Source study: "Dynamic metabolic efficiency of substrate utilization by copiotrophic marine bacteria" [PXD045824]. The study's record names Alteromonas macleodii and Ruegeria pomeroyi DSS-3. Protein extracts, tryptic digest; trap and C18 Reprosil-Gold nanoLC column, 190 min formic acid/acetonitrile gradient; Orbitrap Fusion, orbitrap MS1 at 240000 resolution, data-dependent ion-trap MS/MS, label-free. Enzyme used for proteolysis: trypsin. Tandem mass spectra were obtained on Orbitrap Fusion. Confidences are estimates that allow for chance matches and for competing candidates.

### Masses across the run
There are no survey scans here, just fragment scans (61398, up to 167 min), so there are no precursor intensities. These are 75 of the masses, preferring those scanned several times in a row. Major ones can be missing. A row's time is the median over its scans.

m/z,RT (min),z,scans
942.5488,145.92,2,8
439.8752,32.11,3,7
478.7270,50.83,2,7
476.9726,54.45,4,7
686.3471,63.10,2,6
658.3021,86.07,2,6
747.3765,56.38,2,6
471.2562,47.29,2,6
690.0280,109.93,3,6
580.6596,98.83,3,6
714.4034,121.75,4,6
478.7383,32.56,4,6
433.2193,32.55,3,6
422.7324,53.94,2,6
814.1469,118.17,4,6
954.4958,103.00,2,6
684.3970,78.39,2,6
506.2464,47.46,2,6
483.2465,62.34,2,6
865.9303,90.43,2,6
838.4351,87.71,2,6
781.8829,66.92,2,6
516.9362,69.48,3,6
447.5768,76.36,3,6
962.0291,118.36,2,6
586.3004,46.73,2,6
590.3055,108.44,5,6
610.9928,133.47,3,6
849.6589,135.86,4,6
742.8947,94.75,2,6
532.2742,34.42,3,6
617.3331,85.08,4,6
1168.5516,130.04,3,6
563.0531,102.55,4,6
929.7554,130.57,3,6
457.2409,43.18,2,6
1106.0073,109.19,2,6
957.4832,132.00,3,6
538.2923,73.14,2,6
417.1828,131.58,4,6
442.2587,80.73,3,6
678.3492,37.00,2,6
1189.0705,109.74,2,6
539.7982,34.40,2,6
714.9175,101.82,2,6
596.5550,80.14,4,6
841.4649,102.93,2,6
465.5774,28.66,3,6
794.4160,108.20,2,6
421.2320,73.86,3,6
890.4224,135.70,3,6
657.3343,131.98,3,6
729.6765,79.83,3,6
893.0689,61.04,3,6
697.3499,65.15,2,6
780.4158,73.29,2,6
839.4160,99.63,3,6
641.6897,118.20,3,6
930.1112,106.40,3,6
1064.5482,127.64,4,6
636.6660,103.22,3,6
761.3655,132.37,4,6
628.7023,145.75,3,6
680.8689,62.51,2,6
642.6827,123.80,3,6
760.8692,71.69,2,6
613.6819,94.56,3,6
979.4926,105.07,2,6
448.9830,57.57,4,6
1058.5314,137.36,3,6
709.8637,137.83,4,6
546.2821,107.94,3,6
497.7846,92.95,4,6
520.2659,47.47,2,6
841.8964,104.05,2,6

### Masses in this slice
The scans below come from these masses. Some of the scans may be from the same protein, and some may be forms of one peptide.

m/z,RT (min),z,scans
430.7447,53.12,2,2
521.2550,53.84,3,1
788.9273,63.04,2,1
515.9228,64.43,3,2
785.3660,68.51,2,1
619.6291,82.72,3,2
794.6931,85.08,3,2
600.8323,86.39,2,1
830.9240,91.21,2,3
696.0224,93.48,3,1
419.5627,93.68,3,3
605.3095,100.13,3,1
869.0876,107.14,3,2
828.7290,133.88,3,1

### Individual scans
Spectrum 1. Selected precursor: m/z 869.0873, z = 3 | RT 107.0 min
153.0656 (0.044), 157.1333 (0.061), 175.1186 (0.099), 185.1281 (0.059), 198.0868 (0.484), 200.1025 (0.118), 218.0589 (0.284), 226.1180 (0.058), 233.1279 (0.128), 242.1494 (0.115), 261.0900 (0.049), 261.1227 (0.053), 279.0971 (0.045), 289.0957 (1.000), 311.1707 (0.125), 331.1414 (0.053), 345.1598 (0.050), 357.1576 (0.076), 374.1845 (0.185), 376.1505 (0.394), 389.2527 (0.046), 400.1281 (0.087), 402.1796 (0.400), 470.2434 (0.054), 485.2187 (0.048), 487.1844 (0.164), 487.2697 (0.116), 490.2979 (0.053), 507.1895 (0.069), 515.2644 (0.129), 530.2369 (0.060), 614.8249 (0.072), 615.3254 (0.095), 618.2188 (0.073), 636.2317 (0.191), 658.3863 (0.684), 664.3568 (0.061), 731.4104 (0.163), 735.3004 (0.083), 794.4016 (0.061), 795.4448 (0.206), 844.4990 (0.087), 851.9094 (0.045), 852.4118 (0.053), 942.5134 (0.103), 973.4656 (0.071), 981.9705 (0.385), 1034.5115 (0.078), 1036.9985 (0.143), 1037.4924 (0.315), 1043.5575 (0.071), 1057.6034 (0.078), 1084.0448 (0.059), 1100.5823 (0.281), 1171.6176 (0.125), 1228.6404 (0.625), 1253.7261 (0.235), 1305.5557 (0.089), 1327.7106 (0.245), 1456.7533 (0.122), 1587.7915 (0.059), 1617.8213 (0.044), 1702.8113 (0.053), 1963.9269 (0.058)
Fragment matches: {"175.12": "y1 +R", "389.25": "y3 +TL", "490.30": "y4 +T", "658.39": "y6 +PA", "795.44": "y7 +H", "942.51": "y8 +F", "1043.56": "y9 +T", "1100.58": "y10 +G", "1171.62": "y11 +A", "1228.64": "y12 +G", "614.82": "y12++", "1327.71": "y13 +V", "664.36": "y13++", "1456.75": "y14 +E", "1587.79": "y15 +M", "794.40": "y15++", "1702.81": "y16 +D", "851.91": "y16++", "981.97": "y18++ +PY", "218.06": "b2 +GC[Carbamidomethyl]", "289.10": "b3 +A", "402.18": "b4 +I", "515.26": "b5 +L", "973.47": "y18-NH3++", "1037.00": "y19-H2O++", "1037.49": "y19-NH3++", "374.18": "a4", "487.27": "a5", "157.13": "int(AI-CO)", "185.13": "int(AI)", "226.12": "int(QP)", "233.13": "int(PY-CO)", "242.15": "int(LQ)", "261.09": "int(ME)", "261.12": "int(PY)", "279.10": "int(YD)", "345.16": "int(C[Carbamidomethyl]AI)", "376.15": "int(PYD)", "507.19": "int(PYDM)", "636.23": "int(PYDME)", "735.30": "int(PYDMEV)", "615.33": "y12++ isotope", "852.41": "y16++ isotope"}
First choice: GC[Carbamidomethyl]AILQPYDMEVGAGTFHPATTLR
Probability correct: 99%
Source protein: Glycine--tRNA ligase alpha subunit (glyQ, Q5LTQ8)

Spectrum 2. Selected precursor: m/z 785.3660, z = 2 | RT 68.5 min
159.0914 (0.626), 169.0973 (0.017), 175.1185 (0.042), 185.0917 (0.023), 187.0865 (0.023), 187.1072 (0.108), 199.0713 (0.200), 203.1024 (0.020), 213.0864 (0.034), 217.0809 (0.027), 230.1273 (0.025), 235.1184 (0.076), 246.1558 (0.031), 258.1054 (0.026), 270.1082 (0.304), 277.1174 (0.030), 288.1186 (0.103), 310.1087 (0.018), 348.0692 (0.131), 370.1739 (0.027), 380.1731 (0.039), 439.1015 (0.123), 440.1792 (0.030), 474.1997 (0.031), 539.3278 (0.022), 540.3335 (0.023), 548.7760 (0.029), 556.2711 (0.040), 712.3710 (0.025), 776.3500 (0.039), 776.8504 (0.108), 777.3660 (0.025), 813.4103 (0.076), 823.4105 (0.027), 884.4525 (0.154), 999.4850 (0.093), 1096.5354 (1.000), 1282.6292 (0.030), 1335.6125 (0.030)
Fragment matches: {"187.11": "y2 +PA", "556.27": "y6", "712.37": "y7 +R", "813.41": "y8 +T", "884.45": "y9 +A", "999.49": "y10 +D", "1096.54": "y11 +P", "548.78": "y11++", "1282.63": "y12 +W", "217.08": "b2 +DT", "288.12": "b3 +A", "474.20": "b4 +W", "169.10": "y2-H2O", "199.07": "b2-H2O", "270.11": "b3-H2O", "776.35": "prec-H2O++", "776.85": "prec-NH3++", "185.09": "int(SP)", "213.09": "int(PD)", "370.17": "int(PGQS)", "159.09": "Imm-W"}
First choice: DTAWPDATRPGQSPA
Probability correct: 99%
Source protein: Ornithine cyclodeaminase/mu-crystallin family protein (SPO0977, Q5LUS6)

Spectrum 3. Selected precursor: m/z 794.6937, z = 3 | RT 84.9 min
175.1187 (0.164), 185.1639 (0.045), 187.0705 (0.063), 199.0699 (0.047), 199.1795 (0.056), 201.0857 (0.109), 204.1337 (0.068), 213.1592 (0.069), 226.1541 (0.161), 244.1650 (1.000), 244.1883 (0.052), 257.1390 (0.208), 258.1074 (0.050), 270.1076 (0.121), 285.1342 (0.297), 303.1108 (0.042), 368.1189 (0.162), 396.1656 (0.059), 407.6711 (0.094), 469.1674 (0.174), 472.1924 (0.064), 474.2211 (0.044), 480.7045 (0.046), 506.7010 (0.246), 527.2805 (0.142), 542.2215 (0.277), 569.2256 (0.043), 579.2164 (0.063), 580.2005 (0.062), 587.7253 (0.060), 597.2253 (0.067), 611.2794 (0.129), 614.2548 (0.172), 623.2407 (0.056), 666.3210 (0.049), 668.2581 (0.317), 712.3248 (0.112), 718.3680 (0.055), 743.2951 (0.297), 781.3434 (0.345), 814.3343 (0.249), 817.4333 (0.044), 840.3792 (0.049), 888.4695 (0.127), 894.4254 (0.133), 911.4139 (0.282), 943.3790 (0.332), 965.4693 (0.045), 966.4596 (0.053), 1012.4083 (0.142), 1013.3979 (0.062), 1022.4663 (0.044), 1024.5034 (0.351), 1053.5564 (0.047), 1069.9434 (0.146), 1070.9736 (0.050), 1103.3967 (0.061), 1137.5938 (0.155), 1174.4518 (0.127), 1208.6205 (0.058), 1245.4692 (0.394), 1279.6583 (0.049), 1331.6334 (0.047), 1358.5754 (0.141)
Fragment matches: {"244.17": "y2 +PK", "474.22": "y4 +DD", "611.28": "y5 +H", "712.32": "y6 +T", "840.38": "y7 +Q", "911.41": "y8 +A", "1024.50": "y9 +L", "1137.59": "y10 +I", "1208.62": "y11 +A", "1279.66": "y12 +A", "285.13": "b2 +HF", "614.25": "b5 +EEA", "743.30": "b6 +E", "814.33": "b7 +A", "407.67": "b7++", "943.38": "b8 +E", "472.19": "b8++", "1103.40": "b9 +C[Carbamidomethyl]", "1174.45": "b10 +A", "587.73": "b10++", "1245.47": "b11 +A", "623.24": "b11++", "1358.58": "b12 +I", "1069.94": "b19++", "226.15": "y2-H2O", "396.17": "b3-H2O", "257.14": "a2", "201.09": "int(EA)", "303.11": "int(C[Carbamidomethyl]AA)", "368.12": "int(HDD)", "469.17": "int(THDD)"}
First choice: HFEEAEAEC[Carbamidomethyl]AAILAQTHDDPK
Probability correct: 99%
Source protein: Glycine--tRNA ligase alpha subunit (glyQ, Q5LTQ8)

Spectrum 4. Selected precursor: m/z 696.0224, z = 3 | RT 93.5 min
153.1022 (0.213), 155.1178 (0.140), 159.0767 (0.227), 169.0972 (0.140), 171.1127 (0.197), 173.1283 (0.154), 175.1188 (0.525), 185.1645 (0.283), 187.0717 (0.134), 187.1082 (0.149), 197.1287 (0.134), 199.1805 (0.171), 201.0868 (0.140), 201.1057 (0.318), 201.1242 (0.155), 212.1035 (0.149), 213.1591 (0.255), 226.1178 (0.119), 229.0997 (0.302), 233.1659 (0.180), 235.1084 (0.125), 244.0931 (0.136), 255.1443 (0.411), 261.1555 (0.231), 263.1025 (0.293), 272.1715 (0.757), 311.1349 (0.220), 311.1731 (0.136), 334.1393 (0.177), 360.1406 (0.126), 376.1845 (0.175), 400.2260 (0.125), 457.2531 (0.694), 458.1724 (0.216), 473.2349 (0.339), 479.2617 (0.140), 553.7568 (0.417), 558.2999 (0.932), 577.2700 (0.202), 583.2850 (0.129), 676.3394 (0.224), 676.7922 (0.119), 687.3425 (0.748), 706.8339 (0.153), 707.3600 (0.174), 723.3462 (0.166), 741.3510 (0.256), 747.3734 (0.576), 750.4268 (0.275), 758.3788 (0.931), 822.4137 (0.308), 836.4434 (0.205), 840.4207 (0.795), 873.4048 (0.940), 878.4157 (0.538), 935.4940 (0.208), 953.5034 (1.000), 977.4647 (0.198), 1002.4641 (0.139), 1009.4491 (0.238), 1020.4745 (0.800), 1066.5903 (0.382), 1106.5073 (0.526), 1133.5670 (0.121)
Fragment matches: {"175.12": "y1 +R", "272.17": "y2 +P", "400.23": "y3 +Q", "457.25": "y4 +G", "558.30": "y5 +T", "687.34": "y6 +E", "758.38": "y7 +A", "873.40": "y8 +D", "1020.47": "y9 +F", "1133.57": "y10 +L", "171.11": "b2 +GL", "583.29": "b6", "741.35": "b8 +GT", "840.42": "b9 +V", "953.50": "b10 +L", "1066.59": "b11 +L", "255.14": "y2-NH3", "1002.46": "y9-H2O", "153.10": "b2-H2O", "723.35": "b8-H2O", "822.41": "b9-H2O", "935.49": "b10-H2O", "159.08": "int(TG)", "173.13": "int(LS-CO)", "185.16": "int(VL-CO)", "187.07": "int(DA)", "201.09": "int(AE)", "201.12": "int(LS)", "213.16": "int(VL)", "226.12": "int(QP)", "235.11": "int(FD-CO)", "263.10": "int(FD)", "334.14": "int(FDA)", "376.18": "int(LFD)"}
First choice: GLSSHTGTVLLFDAETGQPR
Probability correct: 99%
Source protein: Ornithine cyclodeaminase/mu-crystallin family protein (SPO3832, Q5LLT9)
Probable co-eluting peptide: LGLPMMAVNNSSR, charge 2, m/z 695.35; its peaks: y5 577.27, y6 676.34, y7 747.37, y8 878.42, y9 1009.45, y10 1106.51

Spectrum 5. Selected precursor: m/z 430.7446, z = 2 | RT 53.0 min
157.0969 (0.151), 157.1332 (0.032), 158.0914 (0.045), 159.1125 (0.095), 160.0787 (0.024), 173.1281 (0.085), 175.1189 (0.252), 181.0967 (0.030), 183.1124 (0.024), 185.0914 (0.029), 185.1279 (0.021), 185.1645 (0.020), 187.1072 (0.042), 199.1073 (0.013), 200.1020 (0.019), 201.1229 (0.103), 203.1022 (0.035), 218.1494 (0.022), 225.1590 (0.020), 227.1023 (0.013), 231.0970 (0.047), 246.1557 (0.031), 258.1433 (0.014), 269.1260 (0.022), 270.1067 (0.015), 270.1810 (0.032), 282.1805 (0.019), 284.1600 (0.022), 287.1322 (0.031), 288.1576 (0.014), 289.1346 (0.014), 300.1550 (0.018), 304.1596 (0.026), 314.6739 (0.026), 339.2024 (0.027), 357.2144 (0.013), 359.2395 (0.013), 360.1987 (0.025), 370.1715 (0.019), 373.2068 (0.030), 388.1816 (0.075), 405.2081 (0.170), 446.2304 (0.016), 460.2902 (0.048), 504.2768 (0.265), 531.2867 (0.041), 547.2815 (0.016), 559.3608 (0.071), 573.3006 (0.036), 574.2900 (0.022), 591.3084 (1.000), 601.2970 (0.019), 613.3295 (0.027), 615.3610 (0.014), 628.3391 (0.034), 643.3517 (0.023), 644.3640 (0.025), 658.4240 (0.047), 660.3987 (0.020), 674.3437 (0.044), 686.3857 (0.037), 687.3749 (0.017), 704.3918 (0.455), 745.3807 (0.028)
Fragment matches: {"175.12": "y1 +R", "304.16": "y2 +E", "405.21": "y3 +T", "504.28": "y4 +V", "591.31": "y5 +S", "704.39": "y6 +I", "157.10": "b2 +GV", "270.18": "b3 +I", "357.21": "b4 +S", "158.09": "y1-NH3", "287.13": "y2-NH3", "388.18": "y3-NH3", "573.30": "y5-H2O", "686.39": "y6-H2O", "339.20": "b4-H2O", "159.11": "int(SV-CO)", "173.13": "int(IS-CO)", "183.11": "int(IS-H2O)", "187.11": "int(SV)", "201.12": "int(IS)", "203.10": "int(TE-CO)", "231.10": "int(TE)", "288.16": "int(SVT)"}
First choice: GVISVTER
Probability correct: 99%
Source protein: Glycine--tRNA ligase alpha subunit (glyQ, Q5LTQ8)

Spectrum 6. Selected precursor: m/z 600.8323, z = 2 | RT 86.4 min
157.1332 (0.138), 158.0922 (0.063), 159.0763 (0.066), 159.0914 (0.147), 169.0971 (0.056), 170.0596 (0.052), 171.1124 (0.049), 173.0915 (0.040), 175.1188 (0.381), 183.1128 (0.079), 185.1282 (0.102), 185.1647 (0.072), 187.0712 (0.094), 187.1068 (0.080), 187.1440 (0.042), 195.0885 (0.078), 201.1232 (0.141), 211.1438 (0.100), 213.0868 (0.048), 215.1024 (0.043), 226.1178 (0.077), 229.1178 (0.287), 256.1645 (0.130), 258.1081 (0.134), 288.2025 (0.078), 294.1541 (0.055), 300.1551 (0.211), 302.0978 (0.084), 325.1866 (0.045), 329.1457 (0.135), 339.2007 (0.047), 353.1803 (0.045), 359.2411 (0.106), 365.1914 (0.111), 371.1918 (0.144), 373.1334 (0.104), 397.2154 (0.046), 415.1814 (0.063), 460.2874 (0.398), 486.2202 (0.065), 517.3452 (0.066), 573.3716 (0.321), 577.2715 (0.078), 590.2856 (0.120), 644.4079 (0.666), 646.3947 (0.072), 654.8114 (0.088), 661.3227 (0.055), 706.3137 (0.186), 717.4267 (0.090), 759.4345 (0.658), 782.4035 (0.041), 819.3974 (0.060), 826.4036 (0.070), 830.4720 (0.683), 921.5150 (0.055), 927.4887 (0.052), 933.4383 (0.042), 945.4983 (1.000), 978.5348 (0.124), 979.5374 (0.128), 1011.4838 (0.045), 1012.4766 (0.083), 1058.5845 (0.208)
Fragment matches: {"175.12": "y1 +R", "288.20": "y2 +I", "359.24": "y3 +A", "460.29": "y4 +T", "573.37": "y5 +I", "644.41": "y6 +A", "759.43": "y7 +D", "830.47": "y8 +A", "945.50": "y9 +D", "1058.58": "y10 +L", "256.16": "b3 +AAL", "371.19": "b4 +D", "158.09": "y1-NH3", "927.49": "y9-H2O", "353.18": "b4-H2O", "157.13": "int(AL-CO)", "159.08": "int(DA-CO)", "173.09": "int(TA)", "185.13": "int(AL)", "187.07": "int(DA)", "201.12": "int(LD-CO)", "229.12": "int(LD)", "258.11": "int(ADA)", "300.16": "int(ALD)", "302.10": "int(DAD)", "373.13": "int(DADA)", "415.18": "int(LDAD)"}
First choice: AALDADAITAIR
Probability correct: 99%
Source protein: Ornithine cyclodeaminase/mu-crystallin family protein (SPO3832, Q5LLT9)

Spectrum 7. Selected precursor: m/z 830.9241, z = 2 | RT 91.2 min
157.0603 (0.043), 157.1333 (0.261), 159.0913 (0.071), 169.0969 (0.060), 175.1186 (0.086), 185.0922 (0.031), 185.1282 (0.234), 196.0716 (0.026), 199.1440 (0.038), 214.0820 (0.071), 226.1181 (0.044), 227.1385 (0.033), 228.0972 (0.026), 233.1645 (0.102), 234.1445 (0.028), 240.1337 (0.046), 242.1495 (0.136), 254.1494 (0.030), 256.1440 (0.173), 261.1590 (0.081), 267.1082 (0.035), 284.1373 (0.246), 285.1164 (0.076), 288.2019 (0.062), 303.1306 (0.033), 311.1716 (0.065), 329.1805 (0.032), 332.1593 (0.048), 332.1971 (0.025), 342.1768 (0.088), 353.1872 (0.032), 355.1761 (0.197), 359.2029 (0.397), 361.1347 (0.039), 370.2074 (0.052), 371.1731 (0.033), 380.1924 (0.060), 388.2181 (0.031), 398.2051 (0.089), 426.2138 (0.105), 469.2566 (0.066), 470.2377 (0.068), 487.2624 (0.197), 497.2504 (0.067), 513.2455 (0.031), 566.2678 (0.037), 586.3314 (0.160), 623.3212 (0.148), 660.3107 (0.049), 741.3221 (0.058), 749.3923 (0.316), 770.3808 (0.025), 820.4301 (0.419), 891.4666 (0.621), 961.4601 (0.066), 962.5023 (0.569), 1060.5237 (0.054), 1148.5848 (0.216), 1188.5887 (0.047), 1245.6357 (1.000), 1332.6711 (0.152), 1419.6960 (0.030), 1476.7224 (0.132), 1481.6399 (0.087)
Fragment matches: {"175.12": "y1 +R", "359.20": "y3 +PS", "487.26": "y4 +Q", "586.33": "y5 +V", "749.39": "y6 +Y", "820.43": "y7 +A", "891.47": "y8 +A", "962.50": "y9 +A", "1148.58": "y10 +W", "1245.64": "y11 +P", "623.32": "y11++", "1332.67": "y12 +S", "1419.70": "y13 +S", "1476.72": "y14 +G", "185.13": "b2 +AL", "242.15": "b3 +G", "329.18": "b4 +S", "770.38": "b8", "342.18": "y3-NH3", "470.24": "y4-NH3", "311.17": "b4-H2O", "398.21": "b5-H2O", "157.13": "a2", "185.09": "int(SP)", "226.12": "int(QP)", "256.14": "int(PW-CO)", "284.14": "int(PW)", "355.18": "int(PWA)", "371.17": "int(SPW)", "426.21": "int(PWAA)", "497.25": "int(PWAAA)", "660.31": "int(PWAAAY)", "159.09": "Imm-W"}
First choice: ALGSSPWAAAYVQPSR
Probability correct: 99%
Source protein: Glycine--tRNA ligase alpha subunit (glyQ, Q5LTQ8)
Probable co-eluting peptide: TSGDIQVEGSVEGDIR, charge 2, m/z 831.41; its peaks: y2 288.20, b4 361.13, y9 961.46, y10 1060.52, y11 1188.59

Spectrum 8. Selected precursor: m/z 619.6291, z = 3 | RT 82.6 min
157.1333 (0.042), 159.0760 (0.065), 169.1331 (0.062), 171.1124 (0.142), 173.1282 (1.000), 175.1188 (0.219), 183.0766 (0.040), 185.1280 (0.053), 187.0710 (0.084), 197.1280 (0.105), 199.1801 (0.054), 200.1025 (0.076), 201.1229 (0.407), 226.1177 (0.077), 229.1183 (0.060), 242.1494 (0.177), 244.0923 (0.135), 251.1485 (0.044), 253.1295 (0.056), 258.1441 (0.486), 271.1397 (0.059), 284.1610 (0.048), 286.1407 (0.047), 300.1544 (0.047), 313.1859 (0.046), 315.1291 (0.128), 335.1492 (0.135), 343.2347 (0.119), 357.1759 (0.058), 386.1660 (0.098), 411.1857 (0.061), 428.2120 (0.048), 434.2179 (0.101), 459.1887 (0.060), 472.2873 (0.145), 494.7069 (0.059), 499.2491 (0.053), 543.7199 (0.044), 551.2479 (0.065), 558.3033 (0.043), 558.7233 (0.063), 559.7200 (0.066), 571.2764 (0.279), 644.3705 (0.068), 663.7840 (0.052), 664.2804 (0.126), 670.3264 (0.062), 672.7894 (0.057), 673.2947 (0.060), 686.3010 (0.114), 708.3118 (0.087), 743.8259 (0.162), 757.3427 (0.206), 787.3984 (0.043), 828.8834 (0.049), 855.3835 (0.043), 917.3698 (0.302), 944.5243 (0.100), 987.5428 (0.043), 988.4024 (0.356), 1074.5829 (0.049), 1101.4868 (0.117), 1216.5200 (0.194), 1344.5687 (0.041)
Fragment matches: {"175.12": "y1 +R", "335.15": "y2 +C[Carbamidomethyl]", "434.22": "y3 +V", "571.28": "y4 +H", "286.14": "y4++", "686.30": "y5 +D", "757.34": "y6 +A", "917.37": "y7 +C[Carbamidomethyl]", "459.19": "y7++", "988.40": "y8 +A", "494.71": "y8++", "1101.49": "y9 +L", "551.25": "y9++", "1216.52": "y10 +D", "1344.57": "y11 +Q", "672.79": "y11++", "708.31": "y12++ +A", "743.83": "y13++ +A", "828.88": "y15++ +GI", "201.12": "b2 +SL", "258.14": "b3 +G", "663.78": "y11-H2O++", "664.28": "y11-NH3++", "173.13": "a2", "157.13": "int(IA-CO)", "171.11": "int(LG)", "185.13": "int(IA)", "200.10": "int(AQ)", "229.12": "int(DL)", "242.15": "int(GIA)", "244.09": "int(QD)", "271.14": "int(AAQ)", "300.15": "int(DLA)", "313.19": "int(GIAA)", "315.13": "int(AQD)", "386.17": "int(AAQD)", "428.21": "int(AQDL)", "673.29": "y11++ isotope"}
First choice: SLGIAAQDLAC[Carbamidomethyl]ADHVC[Carbamidomethyl]R
Probability correct: 99%
Source protein: Ornithine cyclodeaminase/mu-crystallin family protein (SPO3832, Q5LLT9)
Probable co-eluting peptide: GEVAGYAHSTDVSIPSLR, charge 3, m/z 620.32; its peaks: b2 187.07, b4 357.18, y4 472.29, y9 987.54, y10 1074.58

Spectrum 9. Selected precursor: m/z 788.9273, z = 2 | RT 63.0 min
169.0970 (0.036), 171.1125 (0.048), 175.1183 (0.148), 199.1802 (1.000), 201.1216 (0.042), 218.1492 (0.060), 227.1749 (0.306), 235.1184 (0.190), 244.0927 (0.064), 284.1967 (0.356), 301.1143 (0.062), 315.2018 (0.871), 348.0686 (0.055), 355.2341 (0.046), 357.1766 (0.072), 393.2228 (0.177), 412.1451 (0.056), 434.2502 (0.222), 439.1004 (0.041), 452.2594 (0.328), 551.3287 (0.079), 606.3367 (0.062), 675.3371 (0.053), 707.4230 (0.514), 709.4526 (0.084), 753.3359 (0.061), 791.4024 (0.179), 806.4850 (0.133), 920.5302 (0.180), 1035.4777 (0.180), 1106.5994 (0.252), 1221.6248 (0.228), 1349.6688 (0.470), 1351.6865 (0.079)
Fragment matches: no ion series assigned
First choice: unidentified
Seems to contain ions of: LIGADGENVGVVHPAK, charge 2, m/z 788.43; its peaks: y2 218.15, b2 227.17, b3 284.20, y3 315.20, b4 355.23, y4 452.26, y5 551.33, y7 707.42, y8 806.49, y9 920.53, y11 1106.60, y12 1221.62

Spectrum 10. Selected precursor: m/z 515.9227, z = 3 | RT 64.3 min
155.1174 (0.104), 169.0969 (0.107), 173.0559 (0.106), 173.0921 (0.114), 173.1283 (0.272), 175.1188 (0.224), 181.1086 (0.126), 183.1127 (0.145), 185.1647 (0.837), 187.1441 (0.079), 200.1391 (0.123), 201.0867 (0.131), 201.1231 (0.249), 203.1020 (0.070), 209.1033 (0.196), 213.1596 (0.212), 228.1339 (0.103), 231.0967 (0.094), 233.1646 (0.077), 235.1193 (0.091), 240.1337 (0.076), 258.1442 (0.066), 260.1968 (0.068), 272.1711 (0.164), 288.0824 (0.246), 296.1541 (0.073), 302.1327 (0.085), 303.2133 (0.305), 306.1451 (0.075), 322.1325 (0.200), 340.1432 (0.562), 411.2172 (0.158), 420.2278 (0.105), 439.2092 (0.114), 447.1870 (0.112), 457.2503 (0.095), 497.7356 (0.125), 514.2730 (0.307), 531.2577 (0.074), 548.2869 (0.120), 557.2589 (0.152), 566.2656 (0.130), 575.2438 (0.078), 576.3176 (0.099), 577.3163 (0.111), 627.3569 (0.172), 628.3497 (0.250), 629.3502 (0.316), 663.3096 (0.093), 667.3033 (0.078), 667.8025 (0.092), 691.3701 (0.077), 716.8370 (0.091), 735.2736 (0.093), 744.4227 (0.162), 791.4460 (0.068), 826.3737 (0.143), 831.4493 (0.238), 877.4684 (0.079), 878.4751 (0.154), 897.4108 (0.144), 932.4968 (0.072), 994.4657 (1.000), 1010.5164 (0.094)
Fragment matches: {"260.20": "y2 +IK", "420.23": "y3 +C[Carbamidomethyl]", "548.29": "y4 +Q", "663.31": "y5 +D", "826.37": "y6 +Y", "897.41": "y7 +A", "994.47": "y8 +P", "497.74": "y8++", "566.27": "y9++ +H", "667.30": "y11++ +MA", "716.84": "y12++ +V", "213.16": "b2 +IV", "531.26": "y4-NH3", "557.26": "y9-H2O++", "185.16": "a2", "340.14": "int(MAH)", "439.21": "int(VMAH)", "447.19": "int(PAYD)", "575.24": "int(PAYDQ)", "735.27": "int(PAYDQC[Carbamidomethyl])", "667.80": "y11++ isotope"}
First choice: IVMAHPAYDQC[Carbamidomethyl]IK
Probability correct: 99%
Source protein: Glycine--tRNA ligase alpha subunit (glyQ, Q5LTQ8)

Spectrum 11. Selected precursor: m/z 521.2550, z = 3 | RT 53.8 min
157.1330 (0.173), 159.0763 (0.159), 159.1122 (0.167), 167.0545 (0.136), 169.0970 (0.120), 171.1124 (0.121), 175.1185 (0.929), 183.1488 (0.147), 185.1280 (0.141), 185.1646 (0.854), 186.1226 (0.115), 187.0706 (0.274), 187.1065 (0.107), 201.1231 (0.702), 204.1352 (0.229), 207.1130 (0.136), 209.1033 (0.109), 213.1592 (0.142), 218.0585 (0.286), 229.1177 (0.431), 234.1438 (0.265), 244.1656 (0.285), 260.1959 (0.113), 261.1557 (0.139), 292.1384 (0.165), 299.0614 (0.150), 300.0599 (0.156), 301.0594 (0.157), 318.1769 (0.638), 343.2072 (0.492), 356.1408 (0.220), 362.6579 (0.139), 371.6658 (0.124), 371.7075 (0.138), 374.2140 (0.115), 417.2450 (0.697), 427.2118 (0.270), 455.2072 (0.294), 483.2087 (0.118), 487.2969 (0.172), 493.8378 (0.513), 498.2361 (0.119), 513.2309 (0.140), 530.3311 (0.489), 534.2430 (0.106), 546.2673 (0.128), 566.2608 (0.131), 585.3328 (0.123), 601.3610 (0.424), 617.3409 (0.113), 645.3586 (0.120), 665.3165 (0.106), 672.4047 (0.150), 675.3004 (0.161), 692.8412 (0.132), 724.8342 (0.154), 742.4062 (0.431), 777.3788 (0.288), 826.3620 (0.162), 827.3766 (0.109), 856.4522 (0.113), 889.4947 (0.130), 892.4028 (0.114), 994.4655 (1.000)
Compared with scan 10, this peptide measures about 16.00 Da heavier. Recurring here: scan 10's b2, y2, y8 and y9++. Shifted by that mass, divided by the ion's charge: that scan's y11++ to 675.30, y12++ to 724.83.
Fragment matches: {"260.20": "y2 +IK", "994.47": "y8", "566.26": "y9++ +H", "675.30": "y11++ +M[Oxidation]A", "724.83": "y12++ +V", "213.16": "b2 +IV", "185.16": "a2"}
First choice: IVM[Oxidation]AHPAYDQC[Carbamidomethyl]IK
Probability correct: 99%
Source protein: Glycine--tRNA ligase alpha subunit (glyQ, Q5LTQ8)

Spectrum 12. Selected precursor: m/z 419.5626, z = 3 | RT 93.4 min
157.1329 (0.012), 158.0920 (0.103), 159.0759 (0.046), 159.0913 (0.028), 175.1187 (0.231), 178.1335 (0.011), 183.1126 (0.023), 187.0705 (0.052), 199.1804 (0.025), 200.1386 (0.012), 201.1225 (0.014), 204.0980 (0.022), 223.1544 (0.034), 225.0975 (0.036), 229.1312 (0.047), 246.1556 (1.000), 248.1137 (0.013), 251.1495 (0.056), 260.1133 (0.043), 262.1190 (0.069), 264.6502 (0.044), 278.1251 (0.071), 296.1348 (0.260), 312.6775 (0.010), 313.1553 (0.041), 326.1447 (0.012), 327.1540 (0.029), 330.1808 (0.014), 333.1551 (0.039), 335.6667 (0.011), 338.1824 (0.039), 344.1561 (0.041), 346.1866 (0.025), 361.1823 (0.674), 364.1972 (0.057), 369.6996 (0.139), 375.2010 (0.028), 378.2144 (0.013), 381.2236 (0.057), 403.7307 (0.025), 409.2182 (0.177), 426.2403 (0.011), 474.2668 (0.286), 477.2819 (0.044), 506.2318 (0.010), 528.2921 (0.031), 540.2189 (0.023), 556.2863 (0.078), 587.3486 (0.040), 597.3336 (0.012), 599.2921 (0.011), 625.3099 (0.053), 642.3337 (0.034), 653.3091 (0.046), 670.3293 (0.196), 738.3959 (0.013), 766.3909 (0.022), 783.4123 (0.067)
Fragment matches: {"175.12": "y1 +R", "246.16": "y2 +A", "361.18": "y3 +D", "474.27": "y4 +L", "587.35": "y5 +L", "159.08": "b2 +AS", "296.13": "b3 +H", "409.22": "b4 +I", "556.29": "b5 +F", "670.33": "b6 +N", "335.67": "b6++", "783.41": "b7 +L", "158.09": "y1-NH3", "229.13": "y2-NH3", "344.16": "y3-NH3", "278.13": "b3-H2O", "653.31": "b6-NH3", "327.15": "b6-NH3++", "766.39": "b7-NH3", "381.22": "a4", "528.29": "a5", "642.33": "a6", "187.07": "int(DA)", "223.15": "int(HI-CO)", "225.10": "int(SH)", "251.15": "int(HI)", "262.12": "int(FN)", "338.18": "int(SHI)", "375.20": "int(IFN)"}
First choice: ASHIFNLLDAR
Probability correct: 99%
Source protein: Glycine--tRNA ligase alpha subunit (glyQ, Q5LTQ8)

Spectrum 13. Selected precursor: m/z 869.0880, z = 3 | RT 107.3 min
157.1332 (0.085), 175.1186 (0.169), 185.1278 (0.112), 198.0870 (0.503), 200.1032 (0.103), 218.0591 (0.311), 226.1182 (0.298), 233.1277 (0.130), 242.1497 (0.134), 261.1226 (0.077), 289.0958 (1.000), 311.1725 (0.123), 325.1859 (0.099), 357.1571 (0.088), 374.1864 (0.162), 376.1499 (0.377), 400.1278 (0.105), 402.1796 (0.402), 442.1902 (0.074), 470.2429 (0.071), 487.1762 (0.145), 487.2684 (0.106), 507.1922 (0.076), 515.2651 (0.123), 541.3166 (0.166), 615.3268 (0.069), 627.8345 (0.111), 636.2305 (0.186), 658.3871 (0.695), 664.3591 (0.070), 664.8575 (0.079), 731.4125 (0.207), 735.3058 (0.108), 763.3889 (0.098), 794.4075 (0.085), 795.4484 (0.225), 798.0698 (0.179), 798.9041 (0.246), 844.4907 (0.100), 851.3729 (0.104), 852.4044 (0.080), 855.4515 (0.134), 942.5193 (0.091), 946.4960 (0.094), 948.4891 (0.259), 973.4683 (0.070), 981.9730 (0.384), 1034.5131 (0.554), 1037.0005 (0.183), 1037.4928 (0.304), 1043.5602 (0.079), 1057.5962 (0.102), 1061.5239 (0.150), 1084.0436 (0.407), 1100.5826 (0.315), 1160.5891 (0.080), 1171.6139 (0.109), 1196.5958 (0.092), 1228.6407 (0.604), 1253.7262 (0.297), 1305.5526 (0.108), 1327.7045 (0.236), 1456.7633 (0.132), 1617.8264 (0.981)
Same precursor as scan 1 and at about the same time. Shared peaks include that scan's y10, y11, y12, y13, y13++, y14, y15++ and y18++.
Fragment matches: {"175.12": "y1 +R", "658.39": "y6", "795.45": "y7 +H", "942.52": "y8 +F", "1043.56": "y9 +T", "1100.58": "y10 +G", "1171.61": "y11 +A", "1228.64": "y12 +G", "1327.70": "y13 +V", "664.36": "y13++", "1456.76": "y14 +E", "794.41": "y15++ +M", "981.97": "y18++ +PYD", "218.06": "b2 +GC[Carbamidomethyl]", "289.10": "b3 +A", "402.18": "b4 +I", "515.27": "b5 +L", "1037.00": "y19-H2O++", "1037.49": "y19-NH3++", "374.19": "a4", "487.27": "a5", "157.13": "int(AI-CO)", "185.13": "int(AI)", "226.12": "int(QP)", "233.13": "int(PY-CO)", "242.15": "int(LQ)", "261.12": "int(PY)", "376.15": "int(PYD)", "507.19": "int(PYDM)", "636.23": "int(PYDME)", "735.31": "int(PYDMEV)", "664.86": "y13++ isotope"}
First choice: GC[Carbamidomethyl]AILQPYDMEVGAGTFHPATTLR
Probability correct: 99%
Source protein: Glycine--tRNA ligase alpha subunit (glyQ, Q5LTQ8)

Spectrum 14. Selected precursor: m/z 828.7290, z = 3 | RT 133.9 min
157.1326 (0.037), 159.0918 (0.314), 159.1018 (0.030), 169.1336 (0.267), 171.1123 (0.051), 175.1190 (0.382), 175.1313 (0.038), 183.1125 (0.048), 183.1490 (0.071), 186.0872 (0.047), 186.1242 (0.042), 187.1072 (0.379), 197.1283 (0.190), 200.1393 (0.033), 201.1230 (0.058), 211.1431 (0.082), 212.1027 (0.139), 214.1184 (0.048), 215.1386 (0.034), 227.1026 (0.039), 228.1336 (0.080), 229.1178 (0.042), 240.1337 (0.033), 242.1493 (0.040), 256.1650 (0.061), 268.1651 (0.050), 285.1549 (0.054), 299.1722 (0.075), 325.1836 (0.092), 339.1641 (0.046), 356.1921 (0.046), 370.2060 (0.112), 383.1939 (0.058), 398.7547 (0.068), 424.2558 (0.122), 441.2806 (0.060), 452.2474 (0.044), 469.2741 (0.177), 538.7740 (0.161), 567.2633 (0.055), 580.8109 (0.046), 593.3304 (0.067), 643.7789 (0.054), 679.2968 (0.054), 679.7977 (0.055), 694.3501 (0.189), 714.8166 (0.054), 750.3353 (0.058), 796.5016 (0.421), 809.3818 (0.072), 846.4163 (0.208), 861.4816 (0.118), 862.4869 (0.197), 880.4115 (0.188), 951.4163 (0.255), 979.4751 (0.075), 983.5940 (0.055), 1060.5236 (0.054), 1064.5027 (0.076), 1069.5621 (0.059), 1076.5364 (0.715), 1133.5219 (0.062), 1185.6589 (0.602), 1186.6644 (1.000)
Fragment matches: {"175.12": "y1 +R", "694.35": "y5", "809.38": "y6 +D", "880.41": "y7 +A", "979.48": "y8 +V", "1076.54": "y9 +P", "538.77": "y9++", "951.42": "b8", "1064.50": "b9 +I", "339.16": "y5-NH3++", "268.17": "int(PVA)", "383.19": "int(PVAD)"}
First choice: YPTMTLEDIC[Carbamidomethyl]ALPVADYLQDR
Probability correct: 90%
Source protein: Type II DNA modification methyltransferase, putative (SPO0929, Q5LUX3)
Probable co-eluting peptide: AALNVPNLPITDIFR, charge 2, m/z 827.47; its peaks: b3 256.17, b4 370.21, b5 469.27, y7 861.48, y10 1185.66

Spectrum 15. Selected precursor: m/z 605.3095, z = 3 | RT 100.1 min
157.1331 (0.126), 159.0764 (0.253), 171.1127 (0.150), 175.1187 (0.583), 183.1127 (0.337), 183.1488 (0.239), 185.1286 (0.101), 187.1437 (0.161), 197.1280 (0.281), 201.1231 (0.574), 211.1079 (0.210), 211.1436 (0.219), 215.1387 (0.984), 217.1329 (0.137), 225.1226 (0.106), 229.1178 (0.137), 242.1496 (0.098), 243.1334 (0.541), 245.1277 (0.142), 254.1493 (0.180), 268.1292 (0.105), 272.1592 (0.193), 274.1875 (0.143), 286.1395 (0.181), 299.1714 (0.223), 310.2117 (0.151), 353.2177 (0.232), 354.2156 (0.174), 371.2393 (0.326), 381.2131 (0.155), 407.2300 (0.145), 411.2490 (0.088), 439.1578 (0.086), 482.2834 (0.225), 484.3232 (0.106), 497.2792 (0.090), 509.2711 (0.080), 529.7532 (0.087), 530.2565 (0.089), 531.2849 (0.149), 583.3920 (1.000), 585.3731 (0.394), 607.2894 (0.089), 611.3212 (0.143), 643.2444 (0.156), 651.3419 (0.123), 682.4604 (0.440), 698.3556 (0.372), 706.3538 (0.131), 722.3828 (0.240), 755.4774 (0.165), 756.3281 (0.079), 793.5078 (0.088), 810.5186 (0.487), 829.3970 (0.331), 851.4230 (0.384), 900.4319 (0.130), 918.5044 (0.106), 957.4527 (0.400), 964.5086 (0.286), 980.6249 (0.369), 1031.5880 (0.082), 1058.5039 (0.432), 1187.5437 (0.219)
Fragment matches: {"175.12": "y1 +R", "274.19": "y2 +V", "411.25": "y3 +H", "482.28": "y4 +A", "611.32": "y5 +E", "698.36": "y6 +S", "829.40": "y7 +M", "900.43": "y8 +A", "957.45": "y9 +G", "1058.50": "y10 +T", "529.75": "y10++", "1187.54": "y11 +E", "243.13": "b2 +EI", "225.12": "b2-H2O", "215.14": "a2", "254.15": "int(ISA-H2O)", "272.16": "int(ISA)", "530.26": "y10++ isotope"}
First choice: EIISALETGAMSEAHVR
Probability correct: 99%
Source protein: Ornithine cyclodeaminase/mu-crystallin family protein (SPO3832, Q5LLT9)
Probable co-eluting peptide: EVGLQVPLVVR, charge 2, m/z 604.87; its peaks: b2 229.12, b3 286.14, y5 583.39, y6 682.46, y7 810.52, y9 980.62

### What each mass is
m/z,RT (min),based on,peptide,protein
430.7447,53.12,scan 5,GVISVTER,glyQ
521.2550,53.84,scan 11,IVM[Oxidation]AHPAYDQC[Carbamidomethyl]IK,glyQ
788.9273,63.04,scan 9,unknown,-
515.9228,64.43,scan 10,IVMAHPAYDQC[Carbamidomethyl]IK,glyQ
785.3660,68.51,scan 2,DTAWPDATRPGQSPA,Ornithine cyclodeaminase/mu-crystallin family protein (Q5LUS6)
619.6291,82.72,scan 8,SLGIAAQDLAC[Carbamidomethyl]ADHVC[Carbamidomethyl]R,Ornithine cyclodeaminase/mu-crystallin family protein (Q5LLT9)
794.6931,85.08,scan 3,HFEEAEAEC[Carbamidomethyl]AAILAQTHDDPK,glyQ
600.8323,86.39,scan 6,AALDADAITAIR,Ornithine cyclodeaminase/mu-crystallin family protein (Q5LLT9)
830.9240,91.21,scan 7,ALGSSPWAAAYVQPSR,glyQ
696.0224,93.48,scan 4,GLSSHTGTVLLFDAETGQPR,Ornithine cyclodeaminase/mu-crystallin family protein (Q5LLT9)
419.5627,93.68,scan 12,ASHIFNLLDAR,glyQ
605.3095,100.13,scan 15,EIISALETGAMSEAHVR,Ornithine cyclodeaminase/mu-crystallin family protein (Q5LLT9)
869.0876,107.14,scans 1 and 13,GC[Carbamidomethyl]AILQPYDMEVGAGTFHPATTLR,glyQ
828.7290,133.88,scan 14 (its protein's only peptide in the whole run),YPTMTLEDIC[Carbamidomethyl]ALPVADYLQDR,"Type II DNA modification methyltransferase, putative (Q5LUX3) (rests on one peptide)"

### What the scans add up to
- Scans 1, 3, 5, 7, 10, 11, 12 and 13: 6 peptides of Glycine--tRNA ligase alpha subunit (glyQ, Q5LTQ8). These scans cover residues 27-66, 226-246 and 251-282 of its 311 residues.
- Scans 4, 6, 8 and 15: 4 peptides of Ornithine cyclodeaminase/mu-crystallin family protein (SPO3832, Q5LLT9). These scans cover residues 78-109, 255-271 and 296-312 of its 315 residues.